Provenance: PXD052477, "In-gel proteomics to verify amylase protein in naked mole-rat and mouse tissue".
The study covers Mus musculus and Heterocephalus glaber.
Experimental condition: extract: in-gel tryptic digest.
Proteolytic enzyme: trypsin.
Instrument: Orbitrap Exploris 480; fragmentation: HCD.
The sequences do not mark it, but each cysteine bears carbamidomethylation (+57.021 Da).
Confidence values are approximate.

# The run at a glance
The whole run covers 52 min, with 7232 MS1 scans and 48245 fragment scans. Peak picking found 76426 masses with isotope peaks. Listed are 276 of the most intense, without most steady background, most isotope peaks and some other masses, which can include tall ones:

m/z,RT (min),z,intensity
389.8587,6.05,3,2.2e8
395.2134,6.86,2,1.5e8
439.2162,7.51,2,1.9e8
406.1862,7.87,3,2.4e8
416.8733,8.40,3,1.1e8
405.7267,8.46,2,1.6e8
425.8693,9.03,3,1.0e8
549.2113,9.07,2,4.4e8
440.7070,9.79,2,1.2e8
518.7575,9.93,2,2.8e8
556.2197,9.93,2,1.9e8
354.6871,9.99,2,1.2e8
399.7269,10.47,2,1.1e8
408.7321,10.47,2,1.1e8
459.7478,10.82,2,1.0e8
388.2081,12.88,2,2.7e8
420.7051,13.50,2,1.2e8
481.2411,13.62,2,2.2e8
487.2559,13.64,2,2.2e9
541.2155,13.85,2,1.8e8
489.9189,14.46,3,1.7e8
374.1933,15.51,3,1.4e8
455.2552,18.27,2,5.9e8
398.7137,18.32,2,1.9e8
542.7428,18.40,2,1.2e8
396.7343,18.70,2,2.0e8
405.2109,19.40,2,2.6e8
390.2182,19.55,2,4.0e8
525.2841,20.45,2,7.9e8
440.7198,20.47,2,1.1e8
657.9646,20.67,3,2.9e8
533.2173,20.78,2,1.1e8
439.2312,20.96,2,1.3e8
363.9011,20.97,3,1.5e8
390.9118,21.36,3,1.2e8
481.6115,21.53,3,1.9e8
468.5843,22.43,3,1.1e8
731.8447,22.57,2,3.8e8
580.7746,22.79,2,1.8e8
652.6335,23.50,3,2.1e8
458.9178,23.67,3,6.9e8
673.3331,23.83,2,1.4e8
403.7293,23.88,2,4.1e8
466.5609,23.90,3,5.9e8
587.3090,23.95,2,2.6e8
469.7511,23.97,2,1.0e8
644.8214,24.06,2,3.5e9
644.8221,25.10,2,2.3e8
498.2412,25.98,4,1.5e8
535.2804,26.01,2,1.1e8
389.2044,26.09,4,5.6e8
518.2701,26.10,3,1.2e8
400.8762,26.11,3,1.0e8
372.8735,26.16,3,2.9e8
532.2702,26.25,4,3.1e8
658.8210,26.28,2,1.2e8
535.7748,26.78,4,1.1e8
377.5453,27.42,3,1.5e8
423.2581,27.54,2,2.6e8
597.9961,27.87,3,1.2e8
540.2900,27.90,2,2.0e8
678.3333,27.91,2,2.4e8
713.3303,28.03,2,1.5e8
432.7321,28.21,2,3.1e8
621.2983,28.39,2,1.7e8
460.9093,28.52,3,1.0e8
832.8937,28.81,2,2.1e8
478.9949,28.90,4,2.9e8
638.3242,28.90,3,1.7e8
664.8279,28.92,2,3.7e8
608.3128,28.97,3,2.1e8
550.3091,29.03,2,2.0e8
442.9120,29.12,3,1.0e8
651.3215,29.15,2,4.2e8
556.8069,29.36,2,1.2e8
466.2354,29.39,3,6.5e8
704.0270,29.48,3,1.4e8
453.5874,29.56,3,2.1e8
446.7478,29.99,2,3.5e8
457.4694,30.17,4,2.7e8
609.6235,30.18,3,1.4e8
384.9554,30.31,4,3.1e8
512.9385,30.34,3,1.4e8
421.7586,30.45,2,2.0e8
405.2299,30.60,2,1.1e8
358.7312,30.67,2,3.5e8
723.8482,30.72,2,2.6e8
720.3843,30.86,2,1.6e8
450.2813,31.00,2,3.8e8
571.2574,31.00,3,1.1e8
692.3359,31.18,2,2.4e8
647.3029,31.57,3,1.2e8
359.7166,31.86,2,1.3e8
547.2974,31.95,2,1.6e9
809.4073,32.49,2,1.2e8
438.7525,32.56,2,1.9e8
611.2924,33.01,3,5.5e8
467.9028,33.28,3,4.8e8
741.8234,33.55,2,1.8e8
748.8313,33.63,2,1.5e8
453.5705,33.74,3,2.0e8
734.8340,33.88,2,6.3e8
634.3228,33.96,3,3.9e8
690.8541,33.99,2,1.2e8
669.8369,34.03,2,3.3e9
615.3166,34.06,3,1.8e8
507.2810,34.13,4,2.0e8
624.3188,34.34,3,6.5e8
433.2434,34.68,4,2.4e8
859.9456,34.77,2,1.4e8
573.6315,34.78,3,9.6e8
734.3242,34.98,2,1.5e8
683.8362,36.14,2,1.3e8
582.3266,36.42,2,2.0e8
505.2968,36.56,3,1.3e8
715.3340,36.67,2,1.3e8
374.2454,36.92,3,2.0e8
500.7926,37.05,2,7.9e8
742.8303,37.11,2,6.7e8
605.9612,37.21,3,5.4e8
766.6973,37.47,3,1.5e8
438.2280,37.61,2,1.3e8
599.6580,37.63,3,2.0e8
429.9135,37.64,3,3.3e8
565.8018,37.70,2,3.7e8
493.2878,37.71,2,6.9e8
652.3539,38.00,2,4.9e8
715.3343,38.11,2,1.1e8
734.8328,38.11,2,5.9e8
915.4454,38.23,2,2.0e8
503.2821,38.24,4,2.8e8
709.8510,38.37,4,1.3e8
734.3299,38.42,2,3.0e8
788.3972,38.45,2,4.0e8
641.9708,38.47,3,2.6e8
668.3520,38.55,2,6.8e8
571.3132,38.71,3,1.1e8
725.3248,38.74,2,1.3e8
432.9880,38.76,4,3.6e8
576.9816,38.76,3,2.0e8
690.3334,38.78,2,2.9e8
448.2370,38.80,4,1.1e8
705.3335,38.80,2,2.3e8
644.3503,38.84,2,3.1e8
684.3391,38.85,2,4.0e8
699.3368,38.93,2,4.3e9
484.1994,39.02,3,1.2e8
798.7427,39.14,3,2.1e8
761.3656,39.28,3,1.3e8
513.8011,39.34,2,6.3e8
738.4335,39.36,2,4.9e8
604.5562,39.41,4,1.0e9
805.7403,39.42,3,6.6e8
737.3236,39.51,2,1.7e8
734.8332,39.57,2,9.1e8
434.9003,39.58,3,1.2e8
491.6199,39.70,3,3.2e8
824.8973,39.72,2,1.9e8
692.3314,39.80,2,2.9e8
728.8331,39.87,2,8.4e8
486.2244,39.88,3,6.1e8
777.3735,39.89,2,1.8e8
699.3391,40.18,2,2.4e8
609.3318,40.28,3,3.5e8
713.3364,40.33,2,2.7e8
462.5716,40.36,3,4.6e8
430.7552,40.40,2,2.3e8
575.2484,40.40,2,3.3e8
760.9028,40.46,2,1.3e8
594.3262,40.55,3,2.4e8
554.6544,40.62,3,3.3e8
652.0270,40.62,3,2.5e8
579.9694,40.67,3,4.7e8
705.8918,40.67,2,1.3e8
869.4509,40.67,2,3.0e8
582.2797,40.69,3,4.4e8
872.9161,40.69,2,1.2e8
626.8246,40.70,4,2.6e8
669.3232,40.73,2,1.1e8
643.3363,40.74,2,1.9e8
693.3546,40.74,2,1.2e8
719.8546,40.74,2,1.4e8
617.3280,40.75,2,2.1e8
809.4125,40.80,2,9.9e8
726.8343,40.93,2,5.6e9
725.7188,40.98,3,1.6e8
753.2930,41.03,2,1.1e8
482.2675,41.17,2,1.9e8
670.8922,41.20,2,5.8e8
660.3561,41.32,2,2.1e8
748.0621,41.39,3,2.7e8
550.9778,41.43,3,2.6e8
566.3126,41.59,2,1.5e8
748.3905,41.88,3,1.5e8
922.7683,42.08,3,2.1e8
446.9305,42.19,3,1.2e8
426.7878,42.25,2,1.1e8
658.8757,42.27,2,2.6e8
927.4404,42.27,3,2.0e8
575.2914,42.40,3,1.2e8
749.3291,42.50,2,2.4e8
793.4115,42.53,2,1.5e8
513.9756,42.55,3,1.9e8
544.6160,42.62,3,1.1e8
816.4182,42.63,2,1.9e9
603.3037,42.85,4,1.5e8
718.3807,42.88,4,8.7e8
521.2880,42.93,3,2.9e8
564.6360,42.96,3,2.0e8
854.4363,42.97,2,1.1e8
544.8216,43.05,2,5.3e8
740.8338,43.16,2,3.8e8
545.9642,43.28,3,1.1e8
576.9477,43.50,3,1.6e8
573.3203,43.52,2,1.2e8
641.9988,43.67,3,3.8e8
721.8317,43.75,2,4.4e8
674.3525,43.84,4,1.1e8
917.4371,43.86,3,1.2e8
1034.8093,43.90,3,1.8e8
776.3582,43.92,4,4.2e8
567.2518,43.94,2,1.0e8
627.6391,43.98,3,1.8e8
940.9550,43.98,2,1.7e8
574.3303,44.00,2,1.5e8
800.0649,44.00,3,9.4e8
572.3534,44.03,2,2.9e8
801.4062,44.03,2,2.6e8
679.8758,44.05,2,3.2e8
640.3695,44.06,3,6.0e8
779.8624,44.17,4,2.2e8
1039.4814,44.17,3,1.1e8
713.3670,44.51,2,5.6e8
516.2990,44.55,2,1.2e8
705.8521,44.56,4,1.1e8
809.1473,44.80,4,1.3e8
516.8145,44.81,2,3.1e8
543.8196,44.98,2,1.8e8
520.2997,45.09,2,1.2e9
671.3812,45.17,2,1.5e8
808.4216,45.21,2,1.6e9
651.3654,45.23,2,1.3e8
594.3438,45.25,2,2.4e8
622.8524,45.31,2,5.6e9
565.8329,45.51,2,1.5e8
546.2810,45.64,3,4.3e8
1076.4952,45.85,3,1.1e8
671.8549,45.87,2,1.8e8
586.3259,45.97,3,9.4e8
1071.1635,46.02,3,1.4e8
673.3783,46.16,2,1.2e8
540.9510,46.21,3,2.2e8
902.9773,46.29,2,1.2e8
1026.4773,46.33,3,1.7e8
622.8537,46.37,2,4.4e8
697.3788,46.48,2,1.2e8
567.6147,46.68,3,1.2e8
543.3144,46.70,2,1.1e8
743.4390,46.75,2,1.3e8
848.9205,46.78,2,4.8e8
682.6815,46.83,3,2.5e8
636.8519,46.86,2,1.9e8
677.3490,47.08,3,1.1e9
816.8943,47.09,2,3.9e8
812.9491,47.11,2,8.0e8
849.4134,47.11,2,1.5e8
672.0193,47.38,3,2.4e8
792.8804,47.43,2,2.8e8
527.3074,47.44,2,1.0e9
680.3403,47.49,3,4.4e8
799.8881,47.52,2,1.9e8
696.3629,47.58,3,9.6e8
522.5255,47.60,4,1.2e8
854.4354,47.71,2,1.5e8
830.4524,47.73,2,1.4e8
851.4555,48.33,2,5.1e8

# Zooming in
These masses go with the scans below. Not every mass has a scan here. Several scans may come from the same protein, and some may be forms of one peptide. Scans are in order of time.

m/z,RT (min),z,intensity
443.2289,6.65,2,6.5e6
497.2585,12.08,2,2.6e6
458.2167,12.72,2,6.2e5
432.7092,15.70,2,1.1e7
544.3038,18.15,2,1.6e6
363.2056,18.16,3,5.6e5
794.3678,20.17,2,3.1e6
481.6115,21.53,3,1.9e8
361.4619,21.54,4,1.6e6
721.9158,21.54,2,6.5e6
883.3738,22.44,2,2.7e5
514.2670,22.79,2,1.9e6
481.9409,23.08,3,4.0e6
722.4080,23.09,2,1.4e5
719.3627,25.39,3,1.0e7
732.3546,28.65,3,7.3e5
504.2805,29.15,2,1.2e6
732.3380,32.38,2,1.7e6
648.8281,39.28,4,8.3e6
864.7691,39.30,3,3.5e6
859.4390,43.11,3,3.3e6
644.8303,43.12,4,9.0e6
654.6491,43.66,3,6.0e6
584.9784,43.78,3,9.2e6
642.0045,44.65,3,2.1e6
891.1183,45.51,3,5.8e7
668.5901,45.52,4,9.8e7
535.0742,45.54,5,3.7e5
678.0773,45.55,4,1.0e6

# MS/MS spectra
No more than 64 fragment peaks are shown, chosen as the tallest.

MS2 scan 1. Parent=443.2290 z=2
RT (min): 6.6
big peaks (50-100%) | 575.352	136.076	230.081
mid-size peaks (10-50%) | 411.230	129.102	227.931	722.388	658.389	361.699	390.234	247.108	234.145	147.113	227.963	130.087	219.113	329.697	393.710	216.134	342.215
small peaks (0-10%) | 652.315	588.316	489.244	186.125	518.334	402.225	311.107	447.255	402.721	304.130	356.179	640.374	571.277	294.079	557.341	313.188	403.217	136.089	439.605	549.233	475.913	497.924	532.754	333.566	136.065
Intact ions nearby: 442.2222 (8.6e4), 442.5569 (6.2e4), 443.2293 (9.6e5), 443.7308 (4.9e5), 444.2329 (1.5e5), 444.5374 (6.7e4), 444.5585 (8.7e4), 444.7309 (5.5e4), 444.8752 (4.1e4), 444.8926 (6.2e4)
Interpretation: YM[Oxidation]GKGVSK
Confidence in the match: 99%
Labelled peaks:
147.113 → y1
234.145 → y2
390.234 → y4
518.334 → y5
575.352 → y6
722.388 → y7
361.699 → y7^2
311.107 → b2
652.315 → b6
129.102 → y1-H2O
130.087 → y1-NH3
216.134 → y2-H2O
557.341 → y6-H2O
658.389 → y7-CH4SO
329.697 → y7-CH4SO^2
247.108 → b2-CH4SO
304.130 → b3-CH4SO
489.244 → b5-CH4SO
588.316 → b6-CH4SO
411.230 → p-CH4SO^2
186.125 → internal GK
342.215 → internal GKGV
136.076 → imm. Y

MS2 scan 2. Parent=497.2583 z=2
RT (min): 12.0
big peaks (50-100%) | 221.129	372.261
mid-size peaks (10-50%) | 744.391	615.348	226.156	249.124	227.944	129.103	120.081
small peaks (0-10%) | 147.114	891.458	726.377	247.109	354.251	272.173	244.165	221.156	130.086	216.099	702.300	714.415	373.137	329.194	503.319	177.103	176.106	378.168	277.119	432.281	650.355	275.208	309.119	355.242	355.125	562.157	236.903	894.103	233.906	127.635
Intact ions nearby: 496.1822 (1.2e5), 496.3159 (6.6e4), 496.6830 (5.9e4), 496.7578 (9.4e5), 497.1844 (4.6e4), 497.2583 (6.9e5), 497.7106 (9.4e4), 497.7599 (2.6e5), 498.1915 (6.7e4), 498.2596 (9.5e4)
Interpretation: TFEGADPKK at M+1
Confidence in the match: 99%
Labelled peaks:
147.114 → y1
275.208 → y2
372.261 → y3
615.348 → y6
744.391 → y7
891.458 → y8
249.124 → b2
378.168 → b3
129.103 → y1-H2O
130.086 → y1-NH3
354.251 → y3-H2O
726.377 → y7-H2O
221.129 → a2
226.156 → internal PK
277.119 → internal FE
373.137 → internal EGAD
120.081 → imm. F

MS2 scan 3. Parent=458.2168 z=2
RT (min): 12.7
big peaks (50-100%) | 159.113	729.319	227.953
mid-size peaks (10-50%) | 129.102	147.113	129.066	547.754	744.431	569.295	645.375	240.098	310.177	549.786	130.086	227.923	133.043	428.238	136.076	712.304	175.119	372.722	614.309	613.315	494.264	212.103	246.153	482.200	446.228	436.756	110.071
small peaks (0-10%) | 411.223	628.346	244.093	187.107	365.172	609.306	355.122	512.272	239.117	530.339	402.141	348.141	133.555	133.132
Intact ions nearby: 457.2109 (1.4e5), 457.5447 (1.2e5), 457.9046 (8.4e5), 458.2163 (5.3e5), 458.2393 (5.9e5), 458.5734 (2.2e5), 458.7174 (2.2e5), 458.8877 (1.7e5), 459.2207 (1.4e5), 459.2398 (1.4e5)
Interpretation: SVCGTTYK
Confidence in the match: 99%
Labelled peaks:
147.113 → y1
310.177 → y2
411.223 → y3
512.272 → y4
569.295 → y5
729.319 → y6
365.172 → y6^2
187.107 → b2
129.102 → y1-H2O
130.086 → y1-NH3
494.264 → y4-H2O
712.304 → y6-NH3
159.113 → a2
133.043 → imm. C(cam)
136.076 → imm. Y

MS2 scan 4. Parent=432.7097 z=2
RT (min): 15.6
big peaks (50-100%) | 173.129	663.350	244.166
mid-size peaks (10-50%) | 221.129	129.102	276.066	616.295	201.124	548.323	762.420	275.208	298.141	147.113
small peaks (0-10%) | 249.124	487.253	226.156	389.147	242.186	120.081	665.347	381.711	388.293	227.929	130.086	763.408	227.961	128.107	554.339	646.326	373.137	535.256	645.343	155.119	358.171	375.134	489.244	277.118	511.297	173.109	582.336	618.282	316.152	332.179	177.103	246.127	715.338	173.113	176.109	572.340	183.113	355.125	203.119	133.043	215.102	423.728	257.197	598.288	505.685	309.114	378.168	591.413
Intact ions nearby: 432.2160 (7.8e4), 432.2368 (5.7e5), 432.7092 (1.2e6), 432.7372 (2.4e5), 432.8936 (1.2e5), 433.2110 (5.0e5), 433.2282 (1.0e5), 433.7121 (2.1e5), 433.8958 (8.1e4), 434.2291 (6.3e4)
Interpretation: TFEGADPK
Confidence in the match: 35%
Other possibilities: another sequence or form (confidence 65%)
Labelled peaks:
147.113 → y1
244.166 → y2
487.253 → y5
616.295 → y6
249.124 → b2
378.168 → b3
129.102 → y1-H2O
130.086 → y1-NH3
226.156 → y2-H2O
598.288 → y6-H2O
221.129 → a2
373.137 → internal EGAD
120.081 → imm. F

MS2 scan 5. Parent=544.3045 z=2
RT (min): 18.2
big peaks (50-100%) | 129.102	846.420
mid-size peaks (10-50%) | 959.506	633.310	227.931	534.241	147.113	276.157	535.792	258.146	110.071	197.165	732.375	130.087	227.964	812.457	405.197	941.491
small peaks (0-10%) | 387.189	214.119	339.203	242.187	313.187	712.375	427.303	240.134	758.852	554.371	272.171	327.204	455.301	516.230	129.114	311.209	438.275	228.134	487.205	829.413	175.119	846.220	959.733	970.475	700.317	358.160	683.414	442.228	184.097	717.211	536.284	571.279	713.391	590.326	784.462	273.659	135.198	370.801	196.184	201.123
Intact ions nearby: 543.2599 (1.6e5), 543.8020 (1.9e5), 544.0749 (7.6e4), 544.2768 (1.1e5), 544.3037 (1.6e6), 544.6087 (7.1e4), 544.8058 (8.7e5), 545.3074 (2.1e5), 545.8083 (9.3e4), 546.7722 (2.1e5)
Interpretation: KLNVVEQ[Deamidated]EK
Confidence in the match: 99%
Labelled peaks:
147.113 → y1
276.157 → y2
405.197 → y3
534.241 → y4
633.310 → y5
732.375 → y6
846.420 → y7
959.506 → y8
242.187 → b2
455.301 → b4
554.371 → b5
683.414 → b6
812.457 → b7
941.491 → b8
129.102 → y1-H2O
130.087 → y1-NH3
258.146 → y2-H2O
387.189 → y3-H2O
516.230 → y4-H2O
339.203 → b3-NH3
438.275 → b4-NH3
427.303 → a4
784.462 → a7
535.792 → p-NH3^2
214.119 → internal NV
228.134 → internal LN
313.187 → internal NVV
327.204 → internal LNV
358.160 → internal VEQ[Deamidated]
442.228 → internal NVVE
487.205 → internal VEQ[Deamidated]E

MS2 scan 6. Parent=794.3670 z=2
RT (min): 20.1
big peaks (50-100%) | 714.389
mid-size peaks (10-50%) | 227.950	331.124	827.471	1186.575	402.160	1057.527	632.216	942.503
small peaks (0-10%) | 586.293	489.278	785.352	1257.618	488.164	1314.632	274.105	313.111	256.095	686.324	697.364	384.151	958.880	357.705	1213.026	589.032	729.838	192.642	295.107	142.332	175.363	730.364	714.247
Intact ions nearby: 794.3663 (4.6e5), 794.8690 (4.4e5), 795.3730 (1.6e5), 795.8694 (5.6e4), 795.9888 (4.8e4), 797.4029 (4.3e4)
Interpretation: ANSEEDDHSR[Deamidated]VLSK
Confidence in the match: 30%
Other possibilities: another sequence or form (confidence 70%)
Labelled peaks:
827.471 → y7
942.503 → y8
1057.527 → y9
1186.575 → y10
402.160 → b4
256.095 → b3-NH3
384.151 → b4-H2O
785.352 → p-H2O^2
313.111 → internal NSE-H2O
331.124 → internal NSE

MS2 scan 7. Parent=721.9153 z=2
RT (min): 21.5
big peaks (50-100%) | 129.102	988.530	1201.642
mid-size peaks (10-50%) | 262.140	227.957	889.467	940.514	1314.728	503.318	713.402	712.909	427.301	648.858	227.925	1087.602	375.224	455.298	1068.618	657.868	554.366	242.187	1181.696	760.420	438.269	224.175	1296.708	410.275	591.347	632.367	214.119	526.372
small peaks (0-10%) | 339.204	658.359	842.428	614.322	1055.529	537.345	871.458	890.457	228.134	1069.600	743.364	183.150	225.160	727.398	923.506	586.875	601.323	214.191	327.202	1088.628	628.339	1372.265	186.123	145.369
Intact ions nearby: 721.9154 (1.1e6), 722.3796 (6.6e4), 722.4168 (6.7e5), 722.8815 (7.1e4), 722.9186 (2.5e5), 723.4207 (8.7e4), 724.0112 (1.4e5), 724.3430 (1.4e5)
Relative to scan 5, this peptide measures about 355.22 Da heavier. Recurring here: scan 5's b2, b4 and b5. Moved by the same mass: scan 5's b8 to 1296.708 (b11 here), y3 to 760.420 (y6 here), y4 to 889.467 (y7 here), y5 to 988.530 (y8 here), y6 to 1087.602 (y9 here).
Interpretation: KLNVVEQEKIDK
Confidence in the match: 99%
Labelled peaks:
262.140 → y2
375.224 → y3
503.318 → y4
632.367 → y5
760.420 → y6
889.467 → y7
988.530 → y8
1087.602 → y9
1201.642 → y10
601.323 → y10^2
1314.728 → y11
657.868 → y11^2
242.187 → b2
455.298 → b4
554.366 → b5
940.514 → b8
1068.618 → b9
1181.696 → b10
591.347 → b10^2
1296.708 → b11
648.858 → b11^2
129.102 → y1-H2O
871.458 → y7-H2O
1069.600 → y9-H2O
224.175 → b2-H2O
225.160 → b2-NH3
339.204 → b3-NH3
438.269 → b4-NH3
537.345 → b5-NH3
214.191 → a2
427.301 → a4
526.372 → a5
712.909 → p-H2O^2
713.402 → p-NH3^2
186.123 → internal NV-CO
214.119 → internal NV
228.134 → internal LN
327.202 → internal LNV

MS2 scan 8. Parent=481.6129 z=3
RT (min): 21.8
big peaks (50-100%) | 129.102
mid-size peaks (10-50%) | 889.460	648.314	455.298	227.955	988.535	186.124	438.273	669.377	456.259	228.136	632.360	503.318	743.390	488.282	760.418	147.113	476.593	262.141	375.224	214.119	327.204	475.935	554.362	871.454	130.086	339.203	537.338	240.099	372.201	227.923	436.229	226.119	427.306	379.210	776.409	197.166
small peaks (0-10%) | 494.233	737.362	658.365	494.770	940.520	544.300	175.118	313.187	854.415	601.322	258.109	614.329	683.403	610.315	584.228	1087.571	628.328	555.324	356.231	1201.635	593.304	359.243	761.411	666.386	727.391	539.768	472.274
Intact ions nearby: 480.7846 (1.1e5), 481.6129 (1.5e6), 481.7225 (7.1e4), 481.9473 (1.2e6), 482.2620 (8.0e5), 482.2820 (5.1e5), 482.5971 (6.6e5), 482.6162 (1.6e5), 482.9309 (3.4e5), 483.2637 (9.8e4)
The same neutral mass as scan 7, at another charge and at about the same time. Recurring here: scan 7's y3, y4, y5, y6, y7, y8, y10 and y10^2.
Interpretation: KLNVVEQEKIDK
Confidence in the match: 99%
Labelled peaks:
147.113 → y1
262.141 → y2
375.224 → y3
503.318 → y4
632.360 → y5
760.418 → y6
889.460 → y7
988.535 → y8
494.770 → y8^2
544.300 → y9^2
1201.635 → y10
601.322 → y10^2
356.231 → b3
455.298 → b4
554.362 → b5
683.403 → b6
940.520 → b8
129.102 → y1-H2O
130.086 → y1-NH3
743.390 → y6-NH3
372.201 → y6-NH3^2
871.454 → y7-H2O
436.229 → y7-H2O^2
339.203 → b3-NH3
438.273 → b4-NH3
537.338 → b5-NH3
666.386 → b6-NH3
427.306 → a4
475.935 → p-NH3^3
186.124 → internal NV-CO
214.119 → internal NV
228.136 → internal LN
240.099 → internal EQ-H2O
258.109 → internal EQ
313.187 → internal NVV
327.204 → internal LNV
Likely also present: RGLEVNKCEIAR (3+, m/z 482.26): y1 175.118, b4 456.259, y4 488.282, b5 555.324, y5 648.314, y6 776.409

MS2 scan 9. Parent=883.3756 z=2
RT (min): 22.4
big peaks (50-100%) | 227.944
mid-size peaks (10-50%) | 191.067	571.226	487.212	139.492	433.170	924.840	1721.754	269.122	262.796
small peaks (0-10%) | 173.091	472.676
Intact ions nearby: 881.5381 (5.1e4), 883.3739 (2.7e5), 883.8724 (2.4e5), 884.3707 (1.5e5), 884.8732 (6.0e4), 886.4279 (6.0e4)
Interpretation: TAENATSGETLEENGAGD
Confidence in the match: 60%
Other possibilities: another sequence or form (confidence 40%)
Labelled peaks:
191.067 → y2
433.170 → y5
173.091 → b2
487.212 → b5
571.226 → b6-NH3

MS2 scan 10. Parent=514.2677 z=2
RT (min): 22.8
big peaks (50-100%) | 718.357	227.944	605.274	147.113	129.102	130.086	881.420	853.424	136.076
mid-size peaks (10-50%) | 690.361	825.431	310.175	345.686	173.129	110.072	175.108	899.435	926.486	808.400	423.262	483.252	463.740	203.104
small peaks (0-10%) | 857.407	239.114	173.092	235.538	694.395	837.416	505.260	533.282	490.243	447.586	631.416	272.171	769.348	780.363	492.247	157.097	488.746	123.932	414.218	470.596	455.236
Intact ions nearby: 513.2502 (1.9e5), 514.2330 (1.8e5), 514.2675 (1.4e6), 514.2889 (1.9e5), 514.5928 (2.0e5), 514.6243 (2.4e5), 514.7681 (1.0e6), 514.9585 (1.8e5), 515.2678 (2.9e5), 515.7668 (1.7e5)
Interpretation: TTMRDLYK
Confidence in the match: 99%
Labelled peaks:
147.113 → y1
310.175 → y2
423.262 → y3
694.395 → y5
825.431 → y6
926.486 → y7
463.740 → y7^2
203.104 → b2
490.243 → b4
605.274 → b5
718.357 → b6
881.420 → b7
129.102 → y1-H2O
130.086 → y1-NH3
808.400 → y6-NH3
175.108 → a2
690.361 → a6
853.424 → a7
505.260 → p-H2O^2
136.076 → imm. Y

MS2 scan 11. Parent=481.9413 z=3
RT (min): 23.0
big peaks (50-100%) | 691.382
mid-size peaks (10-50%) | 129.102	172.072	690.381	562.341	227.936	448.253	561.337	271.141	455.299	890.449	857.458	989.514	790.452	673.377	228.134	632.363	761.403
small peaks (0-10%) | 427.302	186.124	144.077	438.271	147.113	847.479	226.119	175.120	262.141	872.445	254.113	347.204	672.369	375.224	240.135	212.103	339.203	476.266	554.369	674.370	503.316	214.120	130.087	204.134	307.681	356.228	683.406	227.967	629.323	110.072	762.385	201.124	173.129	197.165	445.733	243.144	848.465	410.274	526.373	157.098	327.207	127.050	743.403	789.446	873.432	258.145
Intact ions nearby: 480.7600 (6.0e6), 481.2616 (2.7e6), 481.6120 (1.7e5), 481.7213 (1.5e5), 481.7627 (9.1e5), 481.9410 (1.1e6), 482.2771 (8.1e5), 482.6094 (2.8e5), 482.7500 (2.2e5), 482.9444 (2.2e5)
Compared with scan 8, the neutral mass is about 0.99 Da heavier. Shared peaks include scan 8's b4, b5, b6, y1, y2, y3, y4 and y5. Moved by the same mass: scan 8's y6 to 761.403, y7 to 890.449, y8 to 989.514.
Interpretation: KLNVVEQ[Deamidated]EKIDK
Confidence in the match: 98%
Labelled peaks:
147.113 → y1
262.141 → y2
375.224 → y3
503.316 → y4
632.363 → y5
761.403 → y6
890.449 → y7
445.733 → y7^2
989.514 → y8
356.228 → b3
455.299 → b4
554.369 → b5
683.406 → b6
129.102 → y1-H2O
130.087 → y1-NH3
307.681 → y5-H2O^2
743.403 → y6-H2O
872.445 → y7-H2O
873.432 → y7-NH3
339.203 → b3-NH3
438.271 → b4-NH3
427.302 → a4
526.373 → a5
476.266 → p-NH3^3

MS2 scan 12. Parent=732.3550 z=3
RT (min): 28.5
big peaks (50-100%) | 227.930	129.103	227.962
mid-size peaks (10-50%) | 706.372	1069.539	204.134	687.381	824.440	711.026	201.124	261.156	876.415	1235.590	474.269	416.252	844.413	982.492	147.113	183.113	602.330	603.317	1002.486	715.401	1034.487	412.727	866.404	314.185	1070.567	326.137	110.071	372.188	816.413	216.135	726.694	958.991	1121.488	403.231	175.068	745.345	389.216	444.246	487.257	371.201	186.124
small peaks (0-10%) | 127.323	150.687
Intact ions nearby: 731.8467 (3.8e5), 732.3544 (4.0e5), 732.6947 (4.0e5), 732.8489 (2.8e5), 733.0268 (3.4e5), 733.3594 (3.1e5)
Interpretation: KSDIYVCM[Oxidation]ISSAHNVAAQGK
Confidence in the match: 90%
Labelled peaks:
147.113 → y1
204.134 → y2
403.231 → y4
474.269 → y5
687.381 → y7
824.440 → y8
412.727 → y8^2
1069.539 → y11
745.345 → y14^2
876.415 → y16^2
216.135 → b2
444.246 → b4
706.372 → b6
866.404 → b7
129.103 → y1-H2O
186.124 → y2-H2O
314.185 → y3-H2O
844.413 → y16-CH4SO^2
416.252 → a4
711.026 → p-CH4SO^3
110.071 → imm. H

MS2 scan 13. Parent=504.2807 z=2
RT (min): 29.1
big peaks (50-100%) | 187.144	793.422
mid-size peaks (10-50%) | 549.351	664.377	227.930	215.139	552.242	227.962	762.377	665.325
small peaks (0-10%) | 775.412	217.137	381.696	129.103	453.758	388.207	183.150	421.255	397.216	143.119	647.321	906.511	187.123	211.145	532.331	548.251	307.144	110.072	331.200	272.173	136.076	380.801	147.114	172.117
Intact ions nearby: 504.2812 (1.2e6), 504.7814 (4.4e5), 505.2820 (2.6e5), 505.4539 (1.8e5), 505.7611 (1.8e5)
Interpretation: TLEDFRVK
Confidence in the match: 99%
Labelled peaks:
147.114 → y1
549.351 → y4
664.377 → y5
793.422 → y6
397.216 → y6^2
906.511 → y7
453.758 → y7^2
215.139 → b2
762.377 → b6
381.696 → b6^2
129.103 → y1-H2O
532.331 → y4-NH3
775.412 → y6-H2O
388.207 → y6-H2O^2
187.144 → a2
548.251 → internal EDFR

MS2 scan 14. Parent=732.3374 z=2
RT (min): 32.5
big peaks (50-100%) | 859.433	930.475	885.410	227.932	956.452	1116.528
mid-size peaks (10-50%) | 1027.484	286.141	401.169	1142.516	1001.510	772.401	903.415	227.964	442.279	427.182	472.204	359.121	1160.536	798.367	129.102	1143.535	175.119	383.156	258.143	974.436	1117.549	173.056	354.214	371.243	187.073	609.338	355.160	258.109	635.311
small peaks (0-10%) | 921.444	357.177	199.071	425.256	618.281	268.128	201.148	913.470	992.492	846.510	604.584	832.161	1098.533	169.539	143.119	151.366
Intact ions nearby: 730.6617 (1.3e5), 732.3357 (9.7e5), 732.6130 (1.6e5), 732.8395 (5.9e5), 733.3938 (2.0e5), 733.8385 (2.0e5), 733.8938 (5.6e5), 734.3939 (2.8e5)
Interpretation: no confident match

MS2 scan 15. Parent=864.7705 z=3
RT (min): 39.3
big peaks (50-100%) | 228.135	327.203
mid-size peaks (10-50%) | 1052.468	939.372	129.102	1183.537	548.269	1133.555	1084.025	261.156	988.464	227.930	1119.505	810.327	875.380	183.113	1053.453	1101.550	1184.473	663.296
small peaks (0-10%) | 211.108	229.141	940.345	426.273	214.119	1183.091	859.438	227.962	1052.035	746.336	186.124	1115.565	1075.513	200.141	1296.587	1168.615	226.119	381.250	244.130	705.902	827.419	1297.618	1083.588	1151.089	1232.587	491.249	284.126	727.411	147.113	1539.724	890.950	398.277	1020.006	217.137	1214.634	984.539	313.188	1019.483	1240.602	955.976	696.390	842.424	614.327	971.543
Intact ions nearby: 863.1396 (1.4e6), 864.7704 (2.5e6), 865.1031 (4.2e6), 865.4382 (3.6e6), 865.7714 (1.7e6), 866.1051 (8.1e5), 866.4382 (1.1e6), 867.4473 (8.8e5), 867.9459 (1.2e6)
Interpretation: LNVVEQEKIDKLMIEM[Oxidation]DGTENK
Confidence in the match: 99%
Labelled peaks:
147.113 → y1
261.156 → y2
491.249 → y4
548.269 → y5
663.296 → y6
810.327 → y7
939.372 → y8
1052.468 → y9
1296.587 → y11
1539.724 → y13
890.950 → y15^2
1084.025 → y18^2
1133.555 → y19^2
1183.091 → y20^2
228.135 → b2
327.203 → b3
426.273 → b4
1168.615 → b10
129.102 → y1-H2O
244.130 → y2-NH3
746.336 → y7-CH4SO
875.380 → y8-CH4SO
988.464 → y9-CH4SO
1119.505 → y10-CH4SO
1232.587 → y11-CH4SO
1075.513 → y18-NH3^2
1101.550 → y19-CH4SO^2
1151.089 → y20-CH4SO^2
211.108 → b2-NH3
200.141 → a2
398.277 → a4
186.124 → internal NV-CO
214.119 → internal NV
313.188 → internal NVV

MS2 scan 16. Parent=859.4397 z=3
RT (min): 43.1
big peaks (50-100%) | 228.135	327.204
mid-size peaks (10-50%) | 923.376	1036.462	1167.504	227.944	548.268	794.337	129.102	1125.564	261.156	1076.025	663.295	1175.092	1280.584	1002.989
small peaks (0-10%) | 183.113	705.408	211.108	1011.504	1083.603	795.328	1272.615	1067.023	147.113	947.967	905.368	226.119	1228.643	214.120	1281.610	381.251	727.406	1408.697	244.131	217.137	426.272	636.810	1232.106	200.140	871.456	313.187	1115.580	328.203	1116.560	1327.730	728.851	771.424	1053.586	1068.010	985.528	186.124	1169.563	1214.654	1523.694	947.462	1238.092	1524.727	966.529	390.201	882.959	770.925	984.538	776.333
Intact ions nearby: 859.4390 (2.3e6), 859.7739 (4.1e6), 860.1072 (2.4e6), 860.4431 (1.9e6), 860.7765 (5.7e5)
Relative to scan 15, this peptide measures about 15.99 Da lighter. Recurring here: that scan's b2, b3, b4, y1, y2, y5 and y6. Shifted by that mass, divided by the ion's charge: that scan's y7 to 794.337, y8 to 923.376, y9 to 1036.462, y11 to 1280.584, y15^2 to 882.959.
Interpretation: LNVVEQEKIDKLMIEMDGTENK
Confidence in the match: 99%
Labelled peaks:
147.113 → y1
261.156 → y2
390.201 → y3
548.268 → y5
663.295 → y6
794.337 → y7
923.376 → y8
1036.462 → y9
1167.504 → y10
1280.584 → y11
1408.697 → y12
1523.694 → y13
882.959 → y15^2
947.462 → y16^2
1011.504 → y17^2
1076.025 → y18^2
1125.564 → y19^2
1175.092 → y20^2
1232.106 → y21^2
228.135 → b2
327.204 → b3
426.272 → b4
1053.586 → b9
705.408 → b12^2
770.925 → b13^2
129.102 → y1-H2O
244.131 → y2-NH3
776.333 → y7-H2O
905.368 → y8-H2O
1002.989 → y17-NH3^2
1067.023 → y18-H2O^2
1116.560 → y19-H2O^2
211.108 → b2-NH3
200.140 → a2
186.124 → internal NV-CO
214.120 → internal NV
313.187 → internal NVV
771.424 → b13^2+i
947.967 → y16^2+i

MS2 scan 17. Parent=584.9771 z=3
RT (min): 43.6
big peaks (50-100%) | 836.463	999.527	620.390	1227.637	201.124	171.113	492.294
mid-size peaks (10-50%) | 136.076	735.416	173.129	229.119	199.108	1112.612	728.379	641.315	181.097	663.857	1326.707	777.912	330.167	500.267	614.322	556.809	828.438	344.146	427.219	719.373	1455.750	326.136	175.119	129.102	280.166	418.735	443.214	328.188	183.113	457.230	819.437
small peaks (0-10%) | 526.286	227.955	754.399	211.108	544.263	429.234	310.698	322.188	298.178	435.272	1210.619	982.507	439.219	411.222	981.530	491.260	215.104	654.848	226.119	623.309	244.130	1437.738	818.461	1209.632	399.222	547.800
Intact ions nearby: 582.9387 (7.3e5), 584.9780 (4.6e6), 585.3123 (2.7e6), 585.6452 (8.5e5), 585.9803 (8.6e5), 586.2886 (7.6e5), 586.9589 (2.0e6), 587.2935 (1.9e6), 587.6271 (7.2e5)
Interpretation: PTVEVDLYTDKGLFR
Confidence in the match: 99%
Labelled peaks:
175.119 → y1
322.188 → y2
435.272 → y3
492.294 → y4
620.390 → y5
310.698 → y5^2
735.416 → y6
836.463 → y7
418.735 → y7^2
999.527 → y8
500.267 → y8^2
1112.612 → y9
556.809 → y9^2
1227.637 → y10
614.322 → y10^2
1326.707 → y11
663.857 → y11^2
1455.750 → y12
728.379 → y12^2
777.912 → y13^2
828.438 → y14^2
199.108 → b2
298.178 → b3
427.219 → b4
526.286 → b5
641.315 → b6
754.399 → b7
818.461 → y7-H2O
819.437 → y7-NH3
982.507 → y8-NH3
491.260 → y8-H2O^2
547.800 → y9-H2O^2
1209.632 → y10-H2O
1210.619 → y10-NH3
654.848 → y11-H2O^2
1437.738 → y12-H2O
719.373 → y12-H2O^2
181.097 → b2-H2O
280.166 → b3-H2O
623.309 → b6-H2O
171.113 → a2
399.222 → a4
173.129 → internal TV-CO
183.113 → internal TV-H2O
201.124 → internal TV
211.108 → internal VE-H2O
215.104 → internal VD
229.119 → internal VE
244.130 → internal DK
326.136 → internal EVD-H2O
328.188 → internal VEV
330.167 → internal TVE
344.146 → internal EVD
429.234 → internal TVEV
443.214 → internal VEVD
457.230 → internal EVDL
136.076 → imm. Y

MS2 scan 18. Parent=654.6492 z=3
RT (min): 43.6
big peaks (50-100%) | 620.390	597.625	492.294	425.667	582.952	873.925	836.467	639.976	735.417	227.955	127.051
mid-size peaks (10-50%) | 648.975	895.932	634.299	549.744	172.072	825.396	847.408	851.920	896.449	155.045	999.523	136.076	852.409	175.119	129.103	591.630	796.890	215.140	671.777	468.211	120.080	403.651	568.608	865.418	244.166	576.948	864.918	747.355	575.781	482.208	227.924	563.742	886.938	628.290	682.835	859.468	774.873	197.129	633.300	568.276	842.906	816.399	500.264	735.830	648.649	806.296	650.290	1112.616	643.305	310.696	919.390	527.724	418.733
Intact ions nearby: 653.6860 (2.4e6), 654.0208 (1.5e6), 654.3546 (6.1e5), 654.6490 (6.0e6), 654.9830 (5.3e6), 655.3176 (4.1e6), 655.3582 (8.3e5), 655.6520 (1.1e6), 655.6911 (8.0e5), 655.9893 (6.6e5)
Compared with scan 17, the neutral mass is about 209.02 Da heavier. Recurring here: that scan's y5, y5^2, y6, y7, y7^2, y8, y8^2 and y9.
Interpretation: GNPTVEVDLYTDKGLFR, carrying a calcium ion in place of two protons (+37.947 Da) at an undetermined site
Confidence in the match: 90%
Labelled peaks:
175.119 → y1
492.294 → y4
620.390 → y5
310.696 → y5^2
735.417 → y6
836.467 → y7
418.733 → y7^2
999.523 → y8
500.264 → y8^2
1112.616 → y9
633.300 → y10^2
682.835 → y11^2
747.355 → y12^2
796.890 → y13^2
847.408 → y14^2
895.932 → y15^2
597.625 → y15^3
172.072 → b2
735.830 → b13^2
886.938 → y15-H2O^2
155.045 → b2-NH3
648.649 → p-H2O^3
648.975 → p-NH3^3
120.080 → imm. F
136.076 → imm. Y

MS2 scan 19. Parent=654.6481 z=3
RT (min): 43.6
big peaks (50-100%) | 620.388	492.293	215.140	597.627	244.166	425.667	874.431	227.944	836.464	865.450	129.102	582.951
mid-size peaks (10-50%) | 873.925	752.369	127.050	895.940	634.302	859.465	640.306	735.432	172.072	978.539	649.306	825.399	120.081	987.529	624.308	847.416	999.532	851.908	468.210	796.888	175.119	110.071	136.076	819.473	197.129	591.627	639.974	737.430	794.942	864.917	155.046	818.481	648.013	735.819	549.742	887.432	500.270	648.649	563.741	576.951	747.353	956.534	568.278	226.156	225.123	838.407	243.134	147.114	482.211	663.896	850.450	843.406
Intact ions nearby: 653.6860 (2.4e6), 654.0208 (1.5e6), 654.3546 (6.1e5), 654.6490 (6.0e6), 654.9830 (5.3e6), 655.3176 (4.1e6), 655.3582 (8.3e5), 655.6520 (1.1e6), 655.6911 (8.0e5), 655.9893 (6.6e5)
Same precursor as scan 18 and at about the same time. Recurring here: scan 18's y7, y8, y8^2, y12^2, y13^2, y14^2, y15^2 and y15^3.
Interpretation: GNPTVEVDLYTDKGLFR + a calcium ion in place of two protons (+37.947 Da) (site open)
Confidence in the match: 90%
Labelled peaks:
175.119 → y1
492.293 → y4
620.388 → y5
836.464 → y7
999.532 → y8
500.270 → y8^2
747.353 → y12^2
796.888 → y13^2
847.416 → y14^2
895.940 → y15^2
597.627 → y15^3
172.072 → b2
735.819 → b13^2
838.407 → y14-H2O^2
887.432 → y15-NH3^2
155.046 → b2-NH3
648.649 → p-H2O^3
120.081 → imm. F
136.076 → imm. Y

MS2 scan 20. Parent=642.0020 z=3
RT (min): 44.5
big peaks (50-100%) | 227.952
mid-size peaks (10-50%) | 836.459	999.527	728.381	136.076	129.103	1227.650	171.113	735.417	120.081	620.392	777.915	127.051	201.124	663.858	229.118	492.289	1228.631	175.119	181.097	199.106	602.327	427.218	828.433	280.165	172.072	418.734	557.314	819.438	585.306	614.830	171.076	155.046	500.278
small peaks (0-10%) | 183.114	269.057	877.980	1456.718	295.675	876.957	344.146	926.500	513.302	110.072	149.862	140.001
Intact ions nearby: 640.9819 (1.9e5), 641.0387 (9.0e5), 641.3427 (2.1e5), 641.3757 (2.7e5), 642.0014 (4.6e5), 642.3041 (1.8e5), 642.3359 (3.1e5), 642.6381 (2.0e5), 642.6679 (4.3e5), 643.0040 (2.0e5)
Against scan 19, this peptide measures about 37.94 Da lighter. Recurring here: that scan's b2, y1, y4, y5, y7 and y8. Shifted by that mass, divided by the ion's charge: scan 19's y12^2 to 728.381, y13^2 to 777.915, y14^2 to 828.433, y15^2 to 876.957.
Interpretation: GNPTVEVDLYTDKGLFR
Confidence in the match: 99%
Labelled peaks:
175.119 → y1
492.289 → y4
620.392 → y5
735.417 → y6
836.459 → y7
418.734 → y7^2
999.527 → y8
1227.650 → y10
663.858 → y11^2
728.381 → y12^2
777.915 → y13^2
828.433 → y14^2
876.957 → y15^2
172.072 → b2
819.438 → y7-NH3
155.046 → b2-NH3
171.113 → internal GL
181.097 → internal PT-H2O
183.114 → internal TV-H2O
199.106 → internal PT
201.124 → internal TV
229.118 → internal VE
344.146 → internal EVD
427.218 → internal PTVE
120.081 → imm. F
136.076 → imm. Y

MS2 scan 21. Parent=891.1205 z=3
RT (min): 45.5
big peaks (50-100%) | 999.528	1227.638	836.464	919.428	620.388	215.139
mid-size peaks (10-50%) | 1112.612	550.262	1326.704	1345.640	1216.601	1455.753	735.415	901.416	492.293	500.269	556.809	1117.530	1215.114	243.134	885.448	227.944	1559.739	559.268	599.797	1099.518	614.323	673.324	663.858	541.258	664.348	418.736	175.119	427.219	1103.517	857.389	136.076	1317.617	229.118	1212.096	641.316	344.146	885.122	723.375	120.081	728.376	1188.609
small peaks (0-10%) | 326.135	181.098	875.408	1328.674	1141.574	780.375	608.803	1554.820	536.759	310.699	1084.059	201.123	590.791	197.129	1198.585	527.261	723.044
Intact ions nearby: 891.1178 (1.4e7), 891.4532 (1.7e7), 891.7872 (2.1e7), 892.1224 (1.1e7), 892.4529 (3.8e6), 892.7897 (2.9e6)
Relative to scan 20, this peptide measures about 747.36 Da heavier. Shared peaks include scan 20's y5, y6, y7, y7^2, y8, y10, y11^2 and y12^2. Shifted by that mass: scan 20's b2 to 919.428 (b8 here).
Interpretation: EIFDSRGNPTVEVDLYTDKGLFR
Confidence in the match: 99%
Labelled peaks:
175.119 → y1
492.293 → y4
620.388 → y5
310.699 → y5^2
735.415 → y6
836.464 → y7
418.736 → y7^2
999.528 → y8
500.269 → y8^2
1112.612 → y9
556.809 → y9^2
1227.638 → y10
614.323 → y10^2
1326.704 → y11
663.858 → y11^2
1455.753 → y12
728.376 → y12^2
1554.820 → y13
1084.059 → y19^2
1141.574 → y20^2
1215.114 → y21^2
243.134 → b2
919.428 → b8
1117.530 → b10
559.268 → b10^2
1216.601 → b11
608.803 → b11^2
1345.640 → b12
673.324 → b12^2
1559.739 → b14
780.375 → b14^2
901.416 → b8-H2O
1099.518 → b10-H2O
550.262 → b10-H2O^2
1198.585 → b11-H2O
599.797 → b11-H2O^2
215.139 → a2
1188.609 → a11
885.122 → p-H2O^3
885.448 → p-NH3^3
201.123 → internal TV
229.118 → internal VE
326.135 → internal EVD-H2O
344.146 → internal EVD
427.219 → internal PTVE
641.316 → internal PTVEVD
120.081 → imm. F
136.076 → imm. Y

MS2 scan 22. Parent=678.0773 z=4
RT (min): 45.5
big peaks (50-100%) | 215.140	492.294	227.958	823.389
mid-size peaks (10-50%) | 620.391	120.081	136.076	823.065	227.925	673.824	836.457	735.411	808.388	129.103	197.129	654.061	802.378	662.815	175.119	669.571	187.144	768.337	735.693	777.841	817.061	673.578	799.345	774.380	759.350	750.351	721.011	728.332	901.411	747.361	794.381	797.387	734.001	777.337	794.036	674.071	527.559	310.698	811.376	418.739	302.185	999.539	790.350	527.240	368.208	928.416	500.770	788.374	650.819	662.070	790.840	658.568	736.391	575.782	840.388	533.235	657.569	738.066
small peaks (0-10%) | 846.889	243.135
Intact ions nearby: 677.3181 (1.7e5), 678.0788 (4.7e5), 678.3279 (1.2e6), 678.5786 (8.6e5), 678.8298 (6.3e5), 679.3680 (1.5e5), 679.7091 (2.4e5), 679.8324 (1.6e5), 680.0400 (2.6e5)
Interpretation: EIFDSRGNPTVEVDLYTDKGLFR and a calcium ion in place of two protons (+37.947 Da), position not fixed by the fragments
Confidence in the match: 40%
Other possibilities: another sequence or form (confidence 60%)
Labelled peaks:
175.119 → y1
492.294 → y4
620.391 → y5
310.698 → y5^2
735.411 → y6
368.208 → y6^2
836.457 → y7
418.739 → y7^2
999.539 → y8
747.361 → y12^2
735.693 → y19^3
823.065 → y21^3
243.135 → b2
799.345 → b14^2
302.185 → y5-NH3^2
788.374 → y13-NH3^2
901.411 → b8-H2O
790.350 → b14-H2O^2
790.840 → b14-NH3^2
846.889 → b15-H2O^2
928.416 → b16-H2O^2
215.140 → a2
673.578 → p-H2O^4
673.824 → p-NH3^4
120.081 → imm. F
136.076 → imm. Y
674.071 → p-NH3^4+i

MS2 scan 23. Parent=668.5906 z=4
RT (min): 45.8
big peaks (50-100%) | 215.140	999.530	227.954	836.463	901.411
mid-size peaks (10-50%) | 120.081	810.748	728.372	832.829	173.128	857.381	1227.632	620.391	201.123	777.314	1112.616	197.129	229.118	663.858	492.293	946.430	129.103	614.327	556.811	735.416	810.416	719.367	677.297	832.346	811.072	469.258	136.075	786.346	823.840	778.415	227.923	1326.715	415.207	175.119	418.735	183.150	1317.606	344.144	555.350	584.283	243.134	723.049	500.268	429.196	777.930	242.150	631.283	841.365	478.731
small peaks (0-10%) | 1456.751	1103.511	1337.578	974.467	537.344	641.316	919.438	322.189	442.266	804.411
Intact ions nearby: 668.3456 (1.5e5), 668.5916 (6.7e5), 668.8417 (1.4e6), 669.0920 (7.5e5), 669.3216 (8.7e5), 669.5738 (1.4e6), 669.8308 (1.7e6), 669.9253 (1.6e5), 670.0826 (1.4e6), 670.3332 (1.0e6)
The same neutral mass as scan 21, at another charge and at about the same time. Recurring here: that scan's y8^2, y9, y9^2, y10, y10^2, y11, y11^2 and y12^2.
Interpretation: EIFDSRGNPTVEVDLYTDKGLFR
Confidence in the match: 99%
Labelled peaks:
175.119 → y1
322.189 → y2
492.293 → y4
620.391 → y5
735.416 → y6
836.463 → y7
418.735 → y7^2
999.530 → y8
500.268 → y8^2
1112.616 → y9
556.811 → y9^2
1227.632 → y10
614.327 → y10^2
1326.715 → y11
663.858 → y11^2
728.372 → y12^2
723.049 → y19^3
810.416 → y21^3
243.134 → b2
919.438 → b8
719.367 → y12-H2O^2
901.411 → b8-H2O
215.140 → a2
173.128 → internal TV-CO
201.123 → internal TV
229.118 → internal VE
344.144 → internal EVD
415.207 → internal SRGN
641.316 → internal PTVEVD
120.081 → imm. F
136.075 → imm. Y
810.748 → y21^3+i

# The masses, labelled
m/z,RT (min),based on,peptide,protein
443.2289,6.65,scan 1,YM[Oxidation]GKGVSK,Eno1
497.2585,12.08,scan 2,TFEGADPKK at M+1,GDI2
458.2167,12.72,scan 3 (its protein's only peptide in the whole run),SVCGTTYK,CAPRIN1 (rests on one peptide)
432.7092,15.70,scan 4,TFEGADPK (only a guess),"GDI2, if the peptide is right"
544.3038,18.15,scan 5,KLNVVEQ[Deamidated]EK,Eno1
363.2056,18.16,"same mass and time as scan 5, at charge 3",KLNVVEQ[Deamidated]EK,Eno1
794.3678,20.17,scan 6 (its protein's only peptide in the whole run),ANSEEDDHSR[Deamidated]VLSK (only a guess),"Ank3, if the peptide is right (rests on one peptide)"
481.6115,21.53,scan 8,KLNVVEQEKIDK,Eno1
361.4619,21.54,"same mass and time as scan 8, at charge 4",KLNVVEQEKIDK,Eno1
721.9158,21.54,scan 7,KLNVVEQEKIDK,Eno1
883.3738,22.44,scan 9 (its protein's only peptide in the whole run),TAENATSGETLEENGAGD (uncertain),"PA2G4, if the peptide is right (rests on one peptide)"
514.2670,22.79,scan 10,TTMRDLYK,GDI2
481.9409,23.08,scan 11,KLNVVEQ[Deamidated]EKIDK,Eno1
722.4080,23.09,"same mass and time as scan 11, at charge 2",KLNVVEQ[Deamidated]EKIDK,Eno1
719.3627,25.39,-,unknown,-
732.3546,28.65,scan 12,KSDIYVCM[Oxidation]ISSAHNVAAQGK,GDI2
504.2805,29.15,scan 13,TLEDFRVK,Ergic3
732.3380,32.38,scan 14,unknown,-
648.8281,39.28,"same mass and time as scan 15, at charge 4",LNVVEQEKIDKLMIEM[Oxidation]DGTENK,Eno1
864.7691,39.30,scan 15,LNVVEQEKIDKLMIEM[Oxidation]DGTENK,Eno1
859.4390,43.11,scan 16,LNVVEQEKIDKLMIEMDGTENK,Eno1
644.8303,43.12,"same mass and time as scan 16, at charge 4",LNVVEQEKIDKLMIEMDGTENK,Eno1
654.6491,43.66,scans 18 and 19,"GNPTVEVDLYTDKGLFR, carrying a calcium ion in place of two protons (+37.947 Da) at an undetermined site",Eno1
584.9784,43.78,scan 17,PTVEVDLYTDKGLFR,Eno1
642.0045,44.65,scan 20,GNPTVEVDLYTDKGLFR,Eno1
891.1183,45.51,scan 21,EIFDSRGNPTVEVDLYTDKGLFR,Eno1
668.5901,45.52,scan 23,EIFDSRGNPTVEVDLYTDKGLFR,Eno1
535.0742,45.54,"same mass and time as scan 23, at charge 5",EIFDSRGNPTVEVDLYTDKGLFR,Eno1
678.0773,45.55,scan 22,EIFDSRGNPTVEVDLYTDKGLFR with a calcium ion in place of two protons (+37.947 Da); the site is not settled (only a guess),"Eno1, if the peptide is right"

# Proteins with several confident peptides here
- Scans 1, 5, 7, 8, 11, 15, 16, 17, 18, 19, 20, 21 and 23: 7 peptides of phosphopyruvate hydratase (Eno1, G5C546, Heterocephalus glaber). These scans cover residues 10-32, 57-64 and 81-103 of its 434 residues. Scan 22 may belong here too.
- Scans 2, 10 and 12: 3 peptides of Rab GDP dissociation inhibitor (GDI2, A0A0P6J8C2, Heterocephalus glaber). These scans cover residues 157-173 and 329-348 of its 445 residues. Scan 4 may belong here too.